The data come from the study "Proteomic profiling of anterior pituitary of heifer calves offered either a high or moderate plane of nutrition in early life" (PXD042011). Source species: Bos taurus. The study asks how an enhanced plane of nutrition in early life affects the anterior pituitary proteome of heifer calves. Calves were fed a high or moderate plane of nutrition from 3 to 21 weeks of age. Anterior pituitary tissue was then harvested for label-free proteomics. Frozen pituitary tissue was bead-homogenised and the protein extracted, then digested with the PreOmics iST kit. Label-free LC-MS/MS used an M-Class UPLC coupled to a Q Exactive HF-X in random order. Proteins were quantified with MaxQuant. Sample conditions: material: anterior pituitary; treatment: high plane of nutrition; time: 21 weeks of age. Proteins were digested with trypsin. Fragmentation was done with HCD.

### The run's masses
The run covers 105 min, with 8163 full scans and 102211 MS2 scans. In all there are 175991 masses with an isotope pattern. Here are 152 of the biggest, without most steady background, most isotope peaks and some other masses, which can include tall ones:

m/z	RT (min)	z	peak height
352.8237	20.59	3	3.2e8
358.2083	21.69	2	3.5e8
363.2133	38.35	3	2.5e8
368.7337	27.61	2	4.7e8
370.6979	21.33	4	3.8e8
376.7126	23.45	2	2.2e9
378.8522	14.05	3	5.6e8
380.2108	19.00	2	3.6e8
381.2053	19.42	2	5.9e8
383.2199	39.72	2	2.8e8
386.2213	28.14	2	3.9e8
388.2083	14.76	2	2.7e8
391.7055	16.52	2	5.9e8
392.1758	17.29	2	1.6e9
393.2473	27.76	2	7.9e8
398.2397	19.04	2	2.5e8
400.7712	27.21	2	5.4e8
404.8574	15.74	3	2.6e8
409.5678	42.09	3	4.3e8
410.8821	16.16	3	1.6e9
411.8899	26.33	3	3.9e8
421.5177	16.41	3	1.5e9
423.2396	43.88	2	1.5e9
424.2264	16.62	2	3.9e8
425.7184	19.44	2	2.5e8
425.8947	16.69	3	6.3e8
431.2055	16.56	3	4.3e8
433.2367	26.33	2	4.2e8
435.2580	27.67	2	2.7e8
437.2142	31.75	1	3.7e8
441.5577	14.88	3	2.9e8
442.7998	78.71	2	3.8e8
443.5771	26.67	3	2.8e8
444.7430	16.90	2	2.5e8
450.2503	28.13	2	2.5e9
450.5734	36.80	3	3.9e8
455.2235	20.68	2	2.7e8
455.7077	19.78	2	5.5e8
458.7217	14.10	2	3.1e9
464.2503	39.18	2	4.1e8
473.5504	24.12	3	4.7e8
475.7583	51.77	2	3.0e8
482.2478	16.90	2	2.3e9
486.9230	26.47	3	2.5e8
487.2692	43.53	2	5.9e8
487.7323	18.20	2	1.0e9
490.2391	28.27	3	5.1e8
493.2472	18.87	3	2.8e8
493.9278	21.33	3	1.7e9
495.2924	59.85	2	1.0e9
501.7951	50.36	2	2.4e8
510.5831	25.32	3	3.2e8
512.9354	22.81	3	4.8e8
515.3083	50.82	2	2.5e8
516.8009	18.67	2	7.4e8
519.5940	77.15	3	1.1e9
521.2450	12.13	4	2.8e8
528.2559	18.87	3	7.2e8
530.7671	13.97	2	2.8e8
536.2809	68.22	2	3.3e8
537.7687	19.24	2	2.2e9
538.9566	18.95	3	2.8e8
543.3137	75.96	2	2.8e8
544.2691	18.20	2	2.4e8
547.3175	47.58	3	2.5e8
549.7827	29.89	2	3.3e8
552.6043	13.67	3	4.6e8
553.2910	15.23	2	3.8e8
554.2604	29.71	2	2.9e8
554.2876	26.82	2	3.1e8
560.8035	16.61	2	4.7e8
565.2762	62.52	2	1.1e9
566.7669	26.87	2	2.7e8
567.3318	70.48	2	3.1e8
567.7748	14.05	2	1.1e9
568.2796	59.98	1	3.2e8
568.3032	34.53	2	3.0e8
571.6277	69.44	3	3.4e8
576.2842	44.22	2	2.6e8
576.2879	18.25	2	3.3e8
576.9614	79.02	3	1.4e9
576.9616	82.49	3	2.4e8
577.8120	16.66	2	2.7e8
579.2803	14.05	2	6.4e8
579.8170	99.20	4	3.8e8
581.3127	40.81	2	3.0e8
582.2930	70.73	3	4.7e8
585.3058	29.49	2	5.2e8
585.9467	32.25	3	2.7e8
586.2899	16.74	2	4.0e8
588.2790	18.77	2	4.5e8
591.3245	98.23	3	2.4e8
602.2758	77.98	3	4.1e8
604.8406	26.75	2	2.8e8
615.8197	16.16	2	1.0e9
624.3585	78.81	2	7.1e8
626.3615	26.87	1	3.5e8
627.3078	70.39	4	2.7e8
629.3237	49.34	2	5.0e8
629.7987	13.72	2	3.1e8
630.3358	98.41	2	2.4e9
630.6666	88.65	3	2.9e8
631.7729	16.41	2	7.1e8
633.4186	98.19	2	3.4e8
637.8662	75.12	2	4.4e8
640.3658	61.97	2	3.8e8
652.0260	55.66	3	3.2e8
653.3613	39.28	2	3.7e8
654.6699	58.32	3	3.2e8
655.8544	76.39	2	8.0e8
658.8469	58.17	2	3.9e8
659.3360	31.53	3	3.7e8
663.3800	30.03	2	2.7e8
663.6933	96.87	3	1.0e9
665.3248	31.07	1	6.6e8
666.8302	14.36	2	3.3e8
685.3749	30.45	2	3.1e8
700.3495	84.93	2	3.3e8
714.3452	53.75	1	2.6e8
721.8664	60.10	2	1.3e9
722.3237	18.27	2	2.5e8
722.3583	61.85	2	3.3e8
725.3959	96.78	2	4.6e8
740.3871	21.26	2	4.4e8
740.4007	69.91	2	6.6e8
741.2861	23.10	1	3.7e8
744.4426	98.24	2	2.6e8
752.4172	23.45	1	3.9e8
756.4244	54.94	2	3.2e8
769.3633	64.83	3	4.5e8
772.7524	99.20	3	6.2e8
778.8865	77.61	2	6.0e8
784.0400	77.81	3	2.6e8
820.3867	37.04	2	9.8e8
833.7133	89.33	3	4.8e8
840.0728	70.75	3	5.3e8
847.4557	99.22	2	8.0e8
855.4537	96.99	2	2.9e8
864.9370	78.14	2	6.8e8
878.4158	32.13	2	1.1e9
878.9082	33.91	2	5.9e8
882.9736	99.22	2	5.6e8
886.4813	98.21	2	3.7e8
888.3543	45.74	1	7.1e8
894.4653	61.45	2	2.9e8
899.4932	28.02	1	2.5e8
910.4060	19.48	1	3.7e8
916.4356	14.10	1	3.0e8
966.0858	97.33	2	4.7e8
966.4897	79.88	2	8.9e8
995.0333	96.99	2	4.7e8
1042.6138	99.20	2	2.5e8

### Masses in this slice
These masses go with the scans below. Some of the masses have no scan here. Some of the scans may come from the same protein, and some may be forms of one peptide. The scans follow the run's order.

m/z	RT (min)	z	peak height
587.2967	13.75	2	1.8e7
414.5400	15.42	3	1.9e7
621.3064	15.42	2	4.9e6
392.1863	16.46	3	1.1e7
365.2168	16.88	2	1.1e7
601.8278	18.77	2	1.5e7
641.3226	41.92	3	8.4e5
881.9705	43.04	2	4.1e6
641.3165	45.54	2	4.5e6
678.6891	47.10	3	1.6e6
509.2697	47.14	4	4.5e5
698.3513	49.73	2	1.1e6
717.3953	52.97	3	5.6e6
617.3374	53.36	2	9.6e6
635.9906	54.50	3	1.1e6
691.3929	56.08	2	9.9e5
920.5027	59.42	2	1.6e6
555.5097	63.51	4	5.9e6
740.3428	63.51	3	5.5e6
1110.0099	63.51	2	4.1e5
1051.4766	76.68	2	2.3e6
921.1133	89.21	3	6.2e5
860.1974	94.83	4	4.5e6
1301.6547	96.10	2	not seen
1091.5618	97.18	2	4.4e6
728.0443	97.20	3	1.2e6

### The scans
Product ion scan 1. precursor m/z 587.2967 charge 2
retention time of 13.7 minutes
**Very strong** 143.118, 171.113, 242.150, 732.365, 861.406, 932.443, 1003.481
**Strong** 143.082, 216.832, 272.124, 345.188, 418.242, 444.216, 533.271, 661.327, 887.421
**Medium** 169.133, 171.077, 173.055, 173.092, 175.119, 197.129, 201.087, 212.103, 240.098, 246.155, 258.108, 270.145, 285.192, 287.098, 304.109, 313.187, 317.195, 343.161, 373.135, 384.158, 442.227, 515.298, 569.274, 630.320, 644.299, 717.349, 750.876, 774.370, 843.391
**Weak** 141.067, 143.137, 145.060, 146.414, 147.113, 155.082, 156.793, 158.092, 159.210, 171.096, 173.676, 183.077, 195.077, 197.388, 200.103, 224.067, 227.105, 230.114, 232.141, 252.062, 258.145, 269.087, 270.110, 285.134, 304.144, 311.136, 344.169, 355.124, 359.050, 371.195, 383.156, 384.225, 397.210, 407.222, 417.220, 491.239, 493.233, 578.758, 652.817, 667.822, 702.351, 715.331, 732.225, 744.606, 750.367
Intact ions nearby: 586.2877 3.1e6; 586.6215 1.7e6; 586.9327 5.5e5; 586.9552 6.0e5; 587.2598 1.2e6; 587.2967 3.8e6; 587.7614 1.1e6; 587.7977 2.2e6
Marked peaks: 175.119 is y1 +R, 246.155 is y2 +A, 317.195 is y3 +A, 418.242 is y4 +T, 533.271 is y5 +D, 661.327 is y6 +Q, 732.365 is y7 +A, 861.406 is y8 +E, 932.443 is y9 +A, 1003.481 is y10 +A, 171.113 is b2 +AV, 242.150 is b3 +A, 313.187 is b4 +A, 442.227 is b5 +E, 158.092 is y1-NH3, 644.299 is y6-NH3, 715.331 is y7-NH3, 843.391 is y8-H2O, 143.118 is a2, 285.192 is a4, 143.082 is int AA, 155.082 is int TA-H2O, 173.092 is int TA, 183.077 is int AE-H2O, 200.103 is int AQ, 201.087 is int AE, 272.124 is int AAE, 343.161 is int AAEA, 371.195 is int VAAE
Likeliest peptide: AVAAEAQDTAAR, 0.99
From: Laminin subunit alpha-5 (LAMA5, A0A3Q1MA79)

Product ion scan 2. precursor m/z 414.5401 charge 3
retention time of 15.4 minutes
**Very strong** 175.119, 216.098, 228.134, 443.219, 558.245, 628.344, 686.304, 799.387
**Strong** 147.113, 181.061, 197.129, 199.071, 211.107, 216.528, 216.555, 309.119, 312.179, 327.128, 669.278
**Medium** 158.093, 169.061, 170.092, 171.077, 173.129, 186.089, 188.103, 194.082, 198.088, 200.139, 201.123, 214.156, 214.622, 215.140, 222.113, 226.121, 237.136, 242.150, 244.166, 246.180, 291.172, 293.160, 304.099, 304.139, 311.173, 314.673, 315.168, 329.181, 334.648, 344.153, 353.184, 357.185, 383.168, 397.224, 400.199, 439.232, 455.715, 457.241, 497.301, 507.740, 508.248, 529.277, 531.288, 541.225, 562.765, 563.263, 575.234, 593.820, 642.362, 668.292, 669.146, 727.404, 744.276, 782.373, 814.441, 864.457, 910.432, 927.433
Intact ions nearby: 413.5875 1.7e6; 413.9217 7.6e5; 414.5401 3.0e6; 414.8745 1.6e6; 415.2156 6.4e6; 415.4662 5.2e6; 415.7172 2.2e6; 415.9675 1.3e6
Marked peaks: 175.119 is y1 +R, 312.179 is y2 +H, 222.113 is y3++ +M, 558.245 is y4 +D, 686.304 is y5 +Q, 400.199 is y6++ +L, 927.433 is y7 +Q, 507.740 is y8++ +S, 228.134 is b2 +VQ, 315.168 is b3 +S, 443.219 is b4 +Q, 799.387 is b7 +LQD, 158.093 is y1-NH3, 541.225 is y4-NH3, 668.292 is y5-H2O, 669.278 is y5-NH3, 334.648 is y5-H2O++, 910.432 is y7-NH3, 455.715 is y7-NH3++, 562.765 is y9-H2O++, 563.263 is y9-NH3++, 211.107 is b2-NH3, 782.373 is b7-NH3, 200.139 is a2, 188.103 is int QS-CO, 198.088 is int QS-H2O, 214.156 is int QL-CO, 216.098 is int QS, 242.150 is int QL, 311.173 is int SQL-H2O, 329.181 is int SQL, 457.241 is int QSQL
Likeliest peptide: VQSQLQDMHR, 0.99
From: Laminin subunit alpha-5 (LAMA5, A0A3Q1MA79)

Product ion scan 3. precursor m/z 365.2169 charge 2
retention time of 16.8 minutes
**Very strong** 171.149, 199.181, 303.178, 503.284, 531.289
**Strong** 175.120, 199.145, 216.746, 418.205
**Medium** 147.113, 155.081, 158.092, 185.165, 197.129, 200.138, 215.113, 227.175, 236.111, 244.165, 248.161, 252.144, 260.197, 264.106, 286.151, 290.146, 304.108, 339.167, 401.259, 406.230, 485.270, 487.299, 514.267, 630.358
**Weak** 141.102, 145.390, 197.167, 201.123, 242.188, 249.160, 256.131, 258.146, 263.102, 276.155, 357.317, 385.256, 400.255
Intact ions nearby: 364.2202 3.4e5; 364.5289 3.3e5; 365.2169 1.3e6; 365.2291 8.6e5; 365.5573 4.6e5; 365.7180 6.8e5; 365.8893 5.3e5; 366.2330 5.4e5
Marked peaks: 175.120 is y1 +R, 303.178 is y3 +AG, 418.205 is y4 +D, 531.289 is y5 +L, 630.358 is y6 +V, 199.145 is b2 +VV, 158.092 is y1-NH3, 215.113 is y2-NH3, 286.151 is y3-NH3, 514.267 is y5-NH3, 171.149 is a2
Likeliest peptide: VVLDAGR, 0.99
From: Laminin subunit alpha-5 (LAMA5, A0A3Q1MA79)

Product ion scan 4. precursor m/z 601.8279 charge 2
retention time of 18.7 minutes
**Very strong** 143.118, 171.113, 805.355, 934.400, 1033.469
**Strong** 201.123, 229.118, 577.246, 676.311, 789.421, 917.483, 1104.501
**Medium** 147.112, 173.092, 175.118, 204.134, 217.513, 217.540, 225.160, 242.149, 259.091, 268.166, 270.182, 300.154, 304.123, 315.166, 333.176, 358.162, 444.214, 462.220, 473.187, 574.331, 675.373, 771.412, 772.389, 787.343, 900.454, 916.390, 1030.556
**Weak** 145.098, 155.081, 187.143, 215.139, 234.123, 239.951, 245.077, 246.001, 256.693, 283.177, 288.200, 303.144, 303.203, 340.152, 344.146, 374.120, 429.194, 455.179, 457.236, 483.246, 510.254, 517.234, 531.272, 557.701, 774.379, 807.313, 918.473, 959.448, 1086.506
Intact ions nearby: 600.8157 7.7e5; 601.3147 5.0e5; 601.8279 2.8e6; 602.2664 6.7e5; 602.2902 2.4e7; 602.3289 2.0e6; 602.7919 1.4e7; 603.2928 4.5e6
Marked peaks: 175.118 is y1 +R, 288.200 is y2 +L, 574.331 is y5 +GTQ, 675.373 is y6 +T, 789.421 is y7 +N, 917.483 is y8 +Q, 1030.556 is y9 +L, 173.092 is b2 +AT, 771.412 is y7-H2O, 772.389 is y7-NH3, 900.454 is y8-NH3, 155.081 is b2-H2O, 268.166 is b3-H2O, 145.098 is a2
Likeliest peptide: ATLQNTGTQLR, 0.90
From: Laminin subunit alpha-5 (LAMA5, A0A3Q1MA79)
Probable co-eluting peptide: VAVEEVDEEGK, 2+, precursor 602.29. Ions: 147.112 is y1, 171.113 is b2, 204.134 is y2, 270.182 is b3, 333.176 is y3, 462.220 is y4, 577.246 is y5, 676.311 is y6, 805.355 is y7, 934.400 is y8, 1033.469 is y9, 1104.501 is y10

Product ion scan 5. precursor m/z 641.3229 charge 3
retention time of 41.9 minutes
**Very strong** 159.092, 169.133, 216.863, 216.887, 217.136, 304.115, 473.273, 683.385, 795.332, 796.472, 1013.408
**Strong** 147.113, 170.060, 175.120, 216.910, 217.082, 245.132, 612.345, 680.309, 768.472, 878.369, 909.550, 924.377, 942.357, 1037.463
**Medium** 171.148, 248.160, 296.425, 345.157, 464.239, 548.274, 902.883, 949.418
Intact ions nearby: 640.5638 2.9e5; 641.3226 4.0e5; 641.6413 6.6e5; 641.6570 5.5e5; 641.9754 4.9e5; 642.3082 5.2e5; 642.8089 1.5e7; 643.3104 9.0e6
Marked peaks: 147.113 is y1 +K, 464.239 is y4 +ETS, 680.309 is y6 +TD, 795.332 is y7 +D, 942.357 is y8 +M(ox), 1013.408 is y9 +A, 612.345 is b5, 683.385 is b6 +A, 796.472 is b7 +L, 909.550 is b8 +L, 159.092 is y3-H2O++, 878.369 is y8-CH4SO, 768.472 is a7, 217.082 is int DT
Likeliest peptide: VREVQALLAM(ox)DTDETSK, 0.99
From: Laminin subunit alpha-5 (LAMA5, A0A3Q1MA79)

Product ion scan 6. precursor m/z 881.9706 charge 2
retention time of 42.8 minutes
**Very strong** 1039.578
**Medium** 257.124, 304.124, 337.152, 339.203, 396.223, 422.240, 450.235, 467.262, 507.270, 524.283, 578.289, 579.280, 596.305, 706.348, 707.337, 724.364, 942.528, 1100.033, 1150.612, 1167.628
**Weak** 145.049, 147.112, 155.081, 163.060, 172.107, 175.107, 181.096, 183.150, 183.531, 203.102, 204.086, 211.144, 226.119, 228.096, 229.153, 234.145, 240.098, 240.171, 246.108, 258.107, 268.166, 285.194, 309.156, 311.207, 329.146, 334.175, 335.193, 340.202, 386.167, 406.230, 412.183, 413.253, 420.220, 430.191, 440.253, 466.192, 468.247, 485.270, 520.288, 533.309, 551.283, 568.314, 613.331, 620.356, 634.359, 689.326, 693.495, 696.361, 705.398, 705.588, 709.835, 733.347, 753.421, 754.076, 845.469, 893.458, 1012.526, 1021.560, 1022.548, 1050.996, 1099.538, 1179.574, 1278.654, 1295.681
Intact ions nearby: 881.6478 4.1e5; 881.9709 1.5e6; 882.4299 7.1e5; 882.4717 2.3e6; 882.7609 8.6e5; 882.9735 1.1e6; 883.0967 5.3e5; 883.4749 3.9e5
Marked peaks: 147.112 is y1 +K, 234.145 is y2 +S, 335.193 is y3 +T, 406.230 is y4 +A, 507.270 is y5 +T, 620.356 is y6 +L, 845.469 is y8 +PQ, 942.528 is y9 +P, 1039.578 is y10 +P, 520.288 is y10++, 1167.628 is y11 +Q, 1295.681 is y12 +Q, 753.421 is y14++ +PL, 258.107 is b3 +EAG, 468.247 is b5 +PL, 596.305 is b6 +Q, 724.364 is b7 +Q, 1021.560 is y10-H2O, 1022.548 is y10-NH3, 1150.612 is y11-NH3, 1278.654 is y12-NH3, 240.098 is b3-H2O, 337.152 is b4-H2O, 450.235 is b5-H2O, 578.289 is b6-H2O, 579.280 is b6-NH3, 706.348 is b7-H2O, 707.337 is b7-NH3, 440.253 is a5, 155.081 is int GP, 183.150 is int PL-CO, 211.144 is int PL, 226.119 is int QP, 257.124 is int QQ, 268.166 is int GPL, 339.203 is int PLQ, 396.223 is int GPLQ, 467.262 is int PLQQ, 533.309 is int PPPQL, 634.359 is int PPPQLT
Likeliest peptide: EAGPLQQPPPQLTATSK, 0.99
From: Laminin subunit alpha-5 (LAMA5, A0A3Q1MA79)

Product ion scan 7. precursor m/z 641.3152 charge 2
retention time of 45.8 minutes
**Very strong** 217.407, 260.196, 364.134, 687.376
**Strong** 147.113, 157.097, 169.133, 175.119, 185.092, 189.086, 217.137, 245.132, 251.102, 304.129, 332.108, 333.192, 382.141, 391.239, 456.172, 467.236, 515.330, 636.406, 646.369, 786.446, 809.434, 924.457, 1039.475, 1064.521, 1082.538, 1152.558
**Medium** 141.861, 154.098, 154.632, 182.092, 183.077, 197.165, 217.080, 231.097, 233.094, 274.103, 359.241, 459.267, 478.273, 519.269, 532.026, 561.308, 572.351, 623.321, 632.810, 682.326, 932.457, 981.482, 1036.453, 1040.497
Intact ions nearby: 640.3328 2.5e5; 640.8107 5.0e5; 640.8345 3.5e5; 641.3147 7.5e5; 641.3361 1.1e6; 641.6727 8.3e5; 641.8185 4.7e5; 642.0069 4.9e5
Marked peaks: 175.119 is y1 +R, 359.241 is y3 +AL, 515.330 is y5 +GV, 646.369 is y6 +M, 809.434 is y7 +Y, 924.457 is y8 +D, 981.482 is y9 +G, 1082.538 is y10 +T, 1064.521 is y10-H2O, 182.092 is b2-H2O, 183.077 is b2-NH3, 456.172 is b5-NH3
Likeliest peptide: QATGDYMGVALR, 0.99
From: Laminin subunit alpha-5 (LAMA5, A0A3Q1MA79)

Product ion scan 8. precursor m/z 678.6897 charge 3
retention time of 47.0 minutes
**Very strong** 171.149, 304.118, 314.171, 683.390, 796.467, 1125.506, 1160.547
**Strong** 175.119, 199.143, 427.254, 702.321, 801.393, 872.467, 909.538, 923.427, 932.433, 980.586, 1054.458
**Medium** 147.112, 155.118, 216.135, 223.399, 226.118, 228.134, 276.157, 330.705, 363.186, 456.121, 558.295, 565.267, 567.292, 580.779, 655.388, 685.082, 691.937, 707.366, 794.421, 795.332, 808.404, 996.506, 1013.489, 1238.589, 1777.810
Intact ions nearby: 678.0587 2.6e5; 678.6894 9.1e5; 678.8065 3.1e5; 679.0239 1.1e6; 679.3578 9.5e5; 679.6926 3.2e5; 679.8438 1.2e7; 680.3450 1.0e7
Relative to scan 5, the neutral mass is about 112.10 Da heavier. The peaks in common include scan 5's b6, b7, b8 and y1. Shifted by that mass: that scan's y8 to 1054.458 (y9 here), y9 to 1125.506 (y10 here).
Marked peaks: 147.112 is y1 +K, 707.366 is y6, 808.404 is y7 +T, 923.427 is y8 +D, 1054.458 is y9 +M, 1125.506 is y10 +A, 1238.589 is y11 +L, 683.390 is b6, 796.467 is b7 +L, 909.538 is b8 +L, 980.586 is b9 +A, 655.388 is a6
Likeliest peptide: VREVQALLAMDTDETSKK, 0.90
From: Laminin subunit alpha-5 (LAMA5, A0A3Q1MA79)

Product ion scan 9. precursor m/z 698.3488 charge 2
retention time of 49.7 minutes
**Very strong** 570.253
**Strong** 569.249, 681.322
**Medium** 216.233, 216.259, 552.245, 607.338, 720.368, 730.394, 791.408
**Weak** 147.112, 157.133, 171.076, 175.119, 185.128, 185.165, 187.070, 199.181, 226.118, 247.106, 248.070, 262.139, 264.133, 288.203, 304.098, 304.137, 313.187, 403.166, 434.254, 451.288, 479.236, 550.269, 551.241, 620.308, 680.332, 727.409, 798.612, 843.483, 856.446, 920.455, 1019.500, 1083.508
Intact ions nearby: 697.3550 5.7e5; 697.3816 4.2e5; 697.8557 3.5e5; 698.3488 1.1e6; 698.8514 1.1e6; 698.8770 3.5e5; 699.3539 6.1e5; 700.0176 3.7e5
Marked peaks: 175.119 is y1 +R, 288.203 is y2 +L, 550.269 is y4 +M(ox)D, 720.368 is y6 +GL, 791.408 is y7 +A, 920.455 is y8 +E, 1083.508 is y9 +Y, 185.128 is b2 +LA, 313.187 is b3 +Q, 727.409 is y7-CH4SO, 856.446 is y8-CH4SO, 157.133 is a2
Likeliest peptide: LAQYEAGLM(ox)DLR, 0.90
From: Laminin subunit alpha-5 (LAMA5, A0A3Q1MA79)

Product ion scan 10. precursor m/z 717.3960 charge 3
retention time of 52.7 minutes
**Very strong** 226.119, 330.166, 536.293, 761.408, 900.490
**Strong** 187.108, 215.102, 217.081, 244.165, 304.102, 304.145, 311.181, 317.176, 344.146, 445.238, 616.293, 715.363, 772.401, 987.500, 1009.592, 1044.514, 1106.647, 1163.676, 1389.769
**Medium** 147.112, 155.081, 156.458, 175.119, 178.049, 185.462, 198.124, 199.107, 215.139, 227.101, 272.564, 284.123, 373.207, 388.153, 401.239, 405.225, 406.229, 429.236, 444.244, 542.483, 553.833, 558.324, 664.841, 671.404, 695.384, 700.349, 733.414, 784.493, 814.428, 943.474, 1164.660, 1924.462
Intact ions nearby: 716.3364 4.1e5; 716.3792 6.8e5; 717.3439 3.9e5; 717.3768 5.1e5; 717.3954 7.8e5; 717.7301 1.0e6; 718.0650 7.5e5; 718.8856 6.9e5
Marked peaks: 147.112 is y1 +K, 244.165 is y2 +P, 445.238 is y5 +GGS, 558.324 is y6 +L, 671.404 is y7 +L, 784.493 is y8 +L, 1009.592 is y10 +PQ, 1106.647 is y11 +P, 553.833 is y11++, 1163.676 is y12 +G, 1389.769 is y14 +PE, 695.384 is y14++, 155.081 is b2 +GP, 311.181 is b3 +R, 536.293 is b5 +PQ, 317.176 is b6++ +P, 761.408 is b7 +Q, 987.500 is b9 +PE, 1044.514 is b10 +G, 198.124 is int PQ-CO, 199.107 is int PE-CO, 226.119 is int PQ, 227.101 is int PE, 284.123 is int PEG
Likeliest peptide: GPRPQPQPEGPPQLLLGGSPK, 0.99
From: Laminin subunit alpha-5 (LAMA5, A0A3Q1MA79)
Probable co-eluting peptide: DVEFEVVGDAPEK, 2+, precursor 717.34. Ions: 215.102 is b2, 344.146 is b3, 373.207 is y3, 444.244 is y4, 616.293 is y6, 715.363 is y7, 814.428 is y8, 943.474 is y9

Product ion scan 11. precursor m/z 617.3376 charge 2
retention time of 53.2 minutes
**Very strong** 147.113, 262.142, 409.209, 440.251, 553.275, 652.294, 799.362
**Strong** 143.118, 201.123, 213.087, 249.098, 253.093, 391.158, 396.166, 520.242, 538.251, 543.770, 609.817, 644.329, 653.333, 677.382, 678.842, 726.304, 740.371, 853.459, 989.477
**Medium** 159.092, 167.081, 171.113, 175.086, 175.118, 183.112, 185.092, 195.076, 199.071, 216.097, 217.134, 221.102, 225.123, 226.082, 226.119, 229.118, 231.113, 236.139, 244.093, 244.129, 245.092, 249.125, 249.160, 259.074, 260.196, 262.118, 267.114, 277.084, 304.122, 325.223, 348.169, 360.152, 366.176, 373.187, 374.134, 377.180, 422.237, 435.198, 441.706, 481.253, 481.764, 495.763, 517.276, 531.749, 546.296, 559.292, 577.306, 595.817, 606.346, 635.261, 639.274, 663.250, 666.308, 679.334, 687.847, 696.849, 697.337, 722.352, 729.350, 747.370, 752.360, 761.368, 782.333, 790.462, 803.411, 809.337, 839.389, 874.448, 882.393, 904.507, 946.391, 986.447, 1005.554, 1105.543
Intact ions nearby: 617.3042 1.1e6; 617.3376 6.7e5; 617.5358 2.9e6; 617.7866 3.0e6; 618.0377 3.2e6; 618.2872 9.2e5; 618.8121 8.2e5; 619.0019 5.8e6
Marked peaks: 147.113 is y1 +K, 260.196 is y2 +L, 606.346 is y6, 677.382 is y7 +A, 790.462 is y8 +L, 904.507 is y9 +N, 1005.554 is y10 +T, 229.118 is b2 +DL, 201.123 is a2
Likeliest peptide: DLTNLASSTALK, 0.90
From: Laminin subunit alpha-5 (LAMA5, A0A3Q1MA79)

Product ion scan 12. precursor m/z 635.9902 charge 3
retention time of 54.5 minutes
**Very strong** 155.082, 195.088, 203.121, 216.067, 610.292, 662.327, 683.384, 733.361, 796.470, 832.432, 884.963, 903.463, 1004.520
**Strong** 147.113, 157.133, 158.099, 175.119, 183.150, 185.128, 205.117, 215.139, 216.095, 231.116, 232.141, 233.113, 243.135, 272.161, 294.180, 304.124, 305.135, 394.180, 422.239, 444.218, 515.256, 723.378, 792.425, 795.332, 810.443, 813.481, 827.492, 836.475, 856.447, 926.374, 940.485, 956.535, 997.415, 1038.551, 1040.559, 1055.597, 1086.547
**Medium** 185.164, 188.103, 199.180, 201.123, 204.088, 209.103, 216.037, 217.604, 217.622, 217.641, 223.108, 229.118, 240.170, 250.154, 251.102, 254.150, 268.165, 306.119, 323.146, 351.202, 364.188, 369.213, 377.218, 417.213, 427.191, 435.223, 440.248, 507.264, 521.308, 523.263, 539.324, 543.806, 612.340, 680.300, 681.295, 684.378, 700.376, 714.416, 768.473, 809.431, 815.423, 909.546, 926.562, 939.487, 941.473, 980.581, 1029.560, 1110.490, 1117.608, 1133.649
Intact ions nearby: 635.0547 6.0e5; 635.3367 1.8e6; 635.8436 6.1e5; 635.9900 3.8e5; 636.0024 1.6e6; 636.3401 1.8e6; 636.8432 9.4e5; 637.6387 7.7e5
Compared with scan 5, the neutral mass is about 16.00 Da lighter. The peaks in common include that scan's b5, b6, b7, b8, y1, y6 and y7. Moved by the same mass: scan 5's y8 to 926.374, y9 to 997.415.
Marked peaks: 147.113 is y1 +K, 680.300 is y6, 795.332 is y7 +D, 926.374 is y8 +M, 997.415 is y9 +A, 1110.490 is y10 +L, 612.340 is b5, 683.384 is b6 +A, 796.470 is b7 +L, 909.546 is b8 +L, 980.581 is b9 +A, 768.473 is a7
Likeliest peptide: VREVQALLAMDTDETSK, 0.90
From: Laminin subunit alpha-5 (LAMA5, A0A3Q1MA79)
Probable co-eluting peptide: AISYLISGYQR, 2+, precursor 635.84. Ions: 175.119 is y1, 185.128 is b2, 272.161 is b3, 435.223 is b4, 523.263 is y4, 610.292 is y5, 723.378 is y6, 1086.547 is y9

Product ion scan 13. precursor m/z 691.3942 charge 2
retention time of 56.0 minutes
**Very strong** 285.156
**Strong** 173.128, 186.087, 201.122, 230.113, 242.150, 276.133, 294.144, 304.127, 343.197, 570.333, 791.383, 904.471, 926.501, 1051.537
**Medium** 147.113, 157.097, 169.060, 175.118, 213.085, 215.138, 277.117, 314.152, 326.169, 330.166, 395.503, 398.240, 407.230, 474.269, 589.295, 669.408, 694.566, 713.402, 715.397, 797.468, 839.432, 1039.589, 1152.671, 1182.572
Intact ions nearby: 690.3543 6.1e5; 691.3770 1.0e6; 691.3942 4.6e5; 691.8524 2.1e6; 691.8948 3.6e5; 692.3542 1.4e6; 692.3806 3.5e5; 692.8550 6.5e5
Marked peaks: 175.118 is y1 +R, 570.333 is y5, 669.408 is y6 +V, 797.468 is y7 +Q, 926.501 is y8 +E, 1039.589 is y9 +L, 1152.671 is y10 +L, 230.113 is b2 +TQ, 343.197 is b3 +L, 213.085 is b2-NH3, 326.169 is b3-NH3
Likeliest peptide: TQLLEQVPQGLR, 0.99
From: Laminin subunit alpha-5 (LAMA5, A0A3Q1MA79)

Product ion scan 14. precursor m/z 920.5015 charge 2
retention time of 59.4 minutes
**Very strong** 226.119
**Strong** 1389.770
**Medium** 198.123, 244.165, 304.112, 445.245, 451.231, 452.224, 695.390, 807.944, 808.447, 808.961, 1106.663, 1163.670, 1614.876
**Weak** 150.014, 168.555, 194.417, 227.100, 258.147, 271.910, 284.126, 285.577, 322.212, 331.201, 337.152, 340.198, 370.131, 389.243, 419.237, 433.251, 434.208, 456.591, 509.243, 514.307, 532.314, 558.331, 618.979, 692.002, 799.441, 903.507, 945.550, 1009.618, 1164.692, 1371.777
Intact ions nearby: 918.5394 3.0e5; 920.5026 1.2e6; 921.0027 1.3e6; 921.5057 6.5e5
Against scan 10, this peptide measures about 310.18 Da lighter. The peaks in common include that scan's y2, y5, y6, y11, y12, y14 and y14++. Shifted by that mass: that scan's b5 to 226.119 (b2 here), b7 to 451.231 (b4 here).
Marked peaks: 244.165 is y2 +PK, 331.201 is y3 +S, 445.245 is y5 +GG, 558.331 is y6 +L, 1009.618 is y10, 1106.663 is y11 +P, 1163.670 is y12 +G, 1389.770 is y14 +PE, 695.390 is y14++, 1614.876 is y16 +PQ, 807.944 is y16++, 226.119 is b2 +PQ, 451.231 is b4 +PQ, 1371.777 is y14-H2O, 799.441 is y16-NH3++, 434.208 is b4-NH3, 198.123 is a2, 227.100 is int PE, 284.126 is int PEG, 808.447 is y16++ isotope
Likeliest peptide: PQPQPEGPPQLLLGGSPK, 0.99
From: Laminin subunit alpha-5 (LAMA5, A0A3Q1MA79)

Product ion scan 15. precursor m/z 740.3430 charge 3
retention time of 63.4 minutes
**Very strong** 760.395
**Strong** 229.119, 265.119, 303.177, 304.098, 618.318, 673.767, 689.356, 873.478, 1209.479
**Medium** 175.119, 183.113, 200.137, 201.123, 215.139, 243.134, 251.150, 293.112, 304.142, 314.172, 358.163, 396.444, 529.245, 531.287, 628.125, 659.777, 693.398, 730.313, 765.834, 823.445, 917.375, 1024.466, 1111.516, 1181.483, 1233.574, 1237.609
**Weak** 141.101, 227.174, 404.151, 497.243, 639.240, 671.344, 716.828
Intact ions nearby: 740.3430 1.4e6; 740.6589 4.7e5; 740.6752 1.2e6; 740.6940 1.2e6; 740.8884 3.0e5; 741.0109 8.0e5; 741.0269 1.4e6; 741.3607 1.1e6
Marked peaks: 175.119 is y1 +R, 303.177 is y3 +GA, 531.287 is y5 +LD, 618.318 is y6 +S, 689.356 is y7 +A, 760.395 is y8 +A, 873.478 is y9 +L, 304.098 is b3 +GMD, 917.375 is b8, 1209.479 is b10 +YE, 673.767 is b11++ +H, 730.313 is b12++ +L, 765.834 is b13++ +A, 671.344 is y7-H2O, 1181.483 is a10, 183.113 is int SL-H2O, 201.123 is int SL, 229.119 is int LD, 251.150 is int HL, 265.119 is int EY-CO, 293.112 is int EY
Likeliest peptide: GMDQAREEYEHLAASLDGAR, 0.99
From: Laminin subunit alpha-5 (LAMA5, A0A3Q1MA79)

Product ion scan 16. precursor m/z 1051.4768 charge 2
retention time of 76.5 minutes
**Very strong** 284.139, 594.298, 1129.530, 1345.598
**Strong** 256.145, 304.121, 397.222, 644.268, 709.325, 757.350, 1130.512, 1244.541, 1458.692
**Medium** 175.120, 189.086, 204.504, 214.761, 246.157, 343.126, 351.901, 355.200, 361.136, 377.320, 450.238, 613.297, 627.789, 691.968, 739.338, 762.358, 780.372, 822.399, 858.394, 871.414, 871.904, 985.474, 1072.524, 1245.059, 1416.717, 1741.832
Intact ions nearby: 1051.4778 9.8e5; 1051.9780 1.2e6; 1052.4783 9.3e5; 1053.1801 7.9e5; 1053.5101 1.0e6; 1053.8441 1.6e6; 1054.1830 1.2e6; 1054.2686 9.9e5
Marked peaks: 175.120 is y1 +R, 246.157 is y2 +A, 450.238 is y4 +GF, 594.298 is y6 +GS, 709.325 is y7 +D, 822.399 is y8 +L, 985.474 is y9 +Y, 1072.524 is y10 +S, 1129.530 is y11 +G, 1244.541 is y12 +D, 1345.598 is y13 +T, 1458.692 is y14 +L, 1741.832 is y16 +PW, 871.414 is y16++, 189.086 is b2 +ST, 361.136 is b4 +GD, 644.268 is b6 +PW, 757.350 is b7 +L, 858.394 is b8 +T, 343.126 is b4-H2O, 739.338 is b7-H2O, 256.145 is int PW-CO, 284.139 is int PW, 397.222 is int PWL, 613.297 is int PWLTD
Likeliest peptide: STGDPWLTDGSYLDGSGFAR, 0.99
From: Laminin subunit alpha-5 (LAMA5, A0A3Q1MA79)

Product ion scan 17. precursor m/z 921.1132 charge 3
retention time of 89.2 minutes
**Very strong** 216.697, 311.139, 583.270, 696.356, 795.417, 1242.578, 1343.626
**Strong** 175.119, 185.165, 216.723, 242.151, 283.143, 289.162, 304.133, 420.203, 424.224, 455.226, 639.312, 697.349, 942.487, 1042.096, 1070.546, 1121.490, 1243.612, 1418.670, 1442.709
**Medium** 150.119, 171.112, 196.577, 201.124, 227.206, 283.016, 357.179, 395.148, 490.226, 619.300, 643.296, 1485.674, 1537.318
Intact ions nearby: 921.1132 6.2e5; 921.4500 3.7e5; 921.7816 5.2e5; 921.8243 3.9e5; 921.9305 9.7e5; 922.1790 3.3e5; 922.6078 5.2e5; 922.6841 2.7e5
Marked peaks: 175.119 is y1 +R, 289.162 is y3 +GG, 420.203 is y4 +M, 583.270 is y5 +Y, 696.356 is y6 +L, 795.417 is y7 +V, 942.487 is y8 +F, 1070.546 is y9 +Q, 1242.578 is y11 +GD, 1343.626 is y12 +T, 1442.709 is y13 +V, 311.139 is b2 +FY, 424.224 is b3 +L, 639.312 is b5 +QS, 283.143 is a2, 201.124 is int VT, 242.151 is int LQ, 455.226 is int PTAGQ, 490.226 is int DQFV
Likeliest peptide: FYLQSPEPTAGQVTGDQFVLYMGGR, 0.99
From: Laminin subunit alpha-5 (LAMA5, A0A3Q1MA79)

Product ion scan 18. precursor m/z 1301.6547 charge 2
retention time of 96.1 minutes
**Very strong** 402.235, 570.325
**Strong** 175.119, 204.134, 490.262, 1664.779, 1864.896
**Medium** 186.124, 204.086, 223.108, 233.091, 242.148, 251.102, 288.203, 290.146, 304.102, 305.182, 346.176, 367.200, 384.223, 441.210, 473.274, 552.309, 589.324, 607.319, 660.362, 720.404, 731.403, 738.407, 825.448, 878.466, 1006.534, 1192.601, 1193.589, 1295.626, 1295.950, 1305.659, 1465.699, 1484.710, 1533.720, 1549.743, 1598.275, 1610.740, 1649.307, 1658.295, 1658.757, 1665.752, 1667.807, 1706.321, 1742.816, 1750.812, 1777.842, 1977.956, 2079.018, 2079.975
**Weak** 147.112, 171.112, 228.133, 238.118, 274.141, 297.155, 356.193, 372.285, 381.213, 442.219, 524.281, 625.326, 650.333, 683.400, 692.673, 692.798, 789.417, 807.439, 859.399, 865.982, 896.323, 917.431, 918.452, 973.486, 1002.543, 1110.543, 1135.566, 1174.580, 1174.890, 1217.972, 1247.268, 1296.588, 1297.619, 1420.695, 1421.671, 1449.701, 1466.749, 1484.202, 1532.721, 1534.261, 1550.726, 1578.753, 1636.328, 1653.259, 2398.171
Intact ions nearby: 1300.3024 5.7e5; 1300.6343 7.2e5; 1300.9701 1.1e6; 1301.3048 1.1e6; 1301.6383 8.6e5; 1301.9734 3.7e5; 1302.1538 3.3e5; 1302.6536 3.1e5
Marked peaks: 175.119 is y1 +R, 290.146 is y2 +D, 490.262 is y4 +SI, 589.324 is y5 +V, 660.362 is y6 +A, 731.403 is y7 +A, 878.466 is y8 +F, 1006.534 is y9 +Q, 1135.566 is y10 +E, 1192.601 is y11 +G, 1305.659 is y12 +I, 1420.695 is y13 +D, 1549.743 is y14 +E, 1664.779 is y15 +D, 1777.842 is y16 +I, 1864.896 is y17 +S, 1977.956 is y18 +L, 2079.018 is y19 +T, 171.112 is b2 +LG, 228.133 is b3 +G, 356.193 is b5 +AG, 524.281 is b7 +PA, 625.326 is b8 +T, 738.407 is b9 +L, 825.448 is b10 +S, 1297.619 is b14, 1174.580 is y11-H2O, 1532.721 is y14-NH3, 607.319 is b8-H2O, 720.404 is b9-H2O, 807.439 is b10-H2O, 1449.701 is b16-H2O, 1578.753 is b17-H2O, 242.148 is int AAV, 297.155 is int AGPA, 1533.720 is y14-NH3 isotope
Likeliest peptide: LGGAGPATLSIDEDIGEQFAAVSIDR, 0.99
From: Laminin subunit alpha-5 (LAMA5, A0A3Q1MA79)

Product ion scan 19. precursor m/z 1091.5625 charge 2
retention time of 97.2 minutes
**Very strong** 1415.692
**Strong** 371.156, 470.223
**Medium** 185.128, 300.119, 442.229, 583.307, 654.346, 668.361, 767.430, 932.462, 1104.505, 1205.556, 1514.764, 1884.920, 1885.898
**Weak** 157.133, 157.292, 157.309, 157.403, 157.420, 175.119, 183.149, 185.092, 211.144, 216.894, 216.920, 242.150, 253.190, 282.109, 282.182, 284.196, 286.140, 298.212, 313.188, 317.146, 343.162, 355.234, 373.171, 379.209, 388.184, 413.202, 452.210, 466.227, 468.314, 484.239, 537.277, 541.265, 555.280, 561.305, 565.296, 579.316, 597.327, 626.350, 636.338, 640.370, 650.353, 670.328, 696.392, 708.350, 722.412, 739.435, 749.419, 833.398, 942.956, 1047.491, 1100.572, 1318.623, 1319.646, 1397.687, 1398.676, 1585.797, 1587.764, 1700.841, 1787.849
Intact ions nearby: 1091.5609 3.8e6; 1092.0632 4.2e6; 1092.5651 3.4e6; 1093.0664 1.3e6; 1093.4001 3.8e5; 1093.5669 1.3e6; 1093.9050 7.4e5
Marked peaks: 175.119 is y1 +R, 379.209 is y3 +GF, 583.307 is y5 +GF, 670.328 is y6 +S, 833.398 is y7 +Y, 932.462 is y8 +V, 1047.491 is y9 +D, 1104.505 is y10 +G, 1205.556 is y11 +T, 1318.623 is y12 +L, 1415.692 is y13 +P, 708.350 is y13++, 1514.764 is y14 +V, 1585.797 is y15 +A, 1700.841 is y16 +D, 1787.849 is y17 +S, 1884.920 is y18 +P, 942.956 is y18++, 185.128 is b2 +LA, 298.212 is b3 +L, 597.327 is b6 +PSD, 668.361 is b7 +A, 767.430 is b8 +V, 1397.687 is y13-H2O, 1398.676 is y13-NH3, 579.316 is b6-H2O, 650.353 is b7-H2O, 749.419 is b8-H2O, 157.133 is a2, 640.370 is a7, 739.435 is a8, 183.149 is int LP-CO, 185.092 is int PS, 211.144 is int LP, 282.109 is int PSD-H2O, 282.182 is int ALP, 286.140 is int DAV, 300.119 is int PSD, 371.156 is int PSDA, 373.171 is int SDAV, 413.202 is int LPSD, 470.223 is int PSDAV, 484.239 is int PLTGD
Likeliest peptide: LALPSDAVPLTGDVYSGFGFR, 0.99
From: Laminin subunit alpha-5 (LAMA5, A0A3Q1MA79)

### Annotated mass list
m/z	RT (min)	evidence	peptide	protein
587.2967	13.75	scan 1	AVAAEAQDTAAR	LAMA5
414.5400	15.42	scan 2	VQSQLQDMHR	LAMA5
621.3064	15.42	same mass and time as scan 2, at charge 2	VQSQLQDMHR	LAMA5
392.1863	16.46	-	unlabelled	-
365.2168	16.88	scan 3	VVLDAGR	LAMA5
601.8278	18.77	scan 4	ATLQNTGTQLR	LAMA5
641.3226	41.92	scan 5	VREVQALLAM(ox)DTDETSK	LAMA5
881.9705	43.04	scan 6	EAGPLQQPPPQLTATSK	LAMA5
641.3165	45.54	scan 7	QATGDYMGVALR	LAMA5
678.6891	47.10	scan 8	VREVQALLAMDTDETSKK	LAMA5
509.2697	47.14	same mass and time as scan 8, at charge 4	VREVQALLAMDTDETSKK	LAMA5
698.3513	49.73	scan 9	LAQYEAGLM(ox)DLR	LAMA5
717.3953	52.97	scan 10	GPRPQPQPEGPPQLLLGGSPK	LAMA5
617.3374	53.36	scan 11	DLTNLASSTALK	LAMA5
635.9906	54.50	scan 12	VREVQALLAMDTDETSK	LAMA5
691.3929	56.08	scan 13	TQLLEQVPQGLR	LAMA5
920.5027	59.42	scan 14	PQPQPEGPPQLLLGGSPK	LAMA5
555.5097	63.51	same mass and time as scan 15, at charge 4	GMDQAREEYEHLAASLDGAR	LAMA5
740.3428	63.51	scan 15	GMDQAREEYEHLAASLDGAR	LAMA5
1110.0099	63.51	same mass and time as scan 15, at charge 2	GMDQAREEYEHLAASLDGAR	LAMA5
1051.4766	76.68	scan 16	STGDPWLTDGSYLDGSGFAR	LAMA5
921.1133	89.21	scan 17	FYLQSPEPTAGQVTGDQFVLYMGGR	LAMA5
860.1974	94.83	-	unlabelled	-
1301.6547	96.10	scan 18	LGGAGPATLSIDEDIGEQFAAVSIDR	LAMA5
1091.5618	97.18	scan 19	LALPSDAVPLTGDVYSGFGFR	LAMA5
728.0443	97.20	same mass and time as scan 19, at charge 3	LALPSDAVPLTGDVYSGFGFR	LAMA5

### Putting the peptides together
- Scans 1, 2, 3, 4, 5, 6, 7, 8, 9, 10, 11, 12, 13, 14, 15, 16, 17, 18 and 19: 18 peptides of Laminin subunit alpha-5 (LAMA5, A0A3Q1MA79). These scans cover residues 2365-2376, 2437-2456, 2579-2589, 2602-2619, 2625-2646, 2666-2672, 2743-2791, 2801-2826, 2925-2944, 3001-3017, 3127-3147, 3222-3242 and 3289-3300 of its 3686 residues.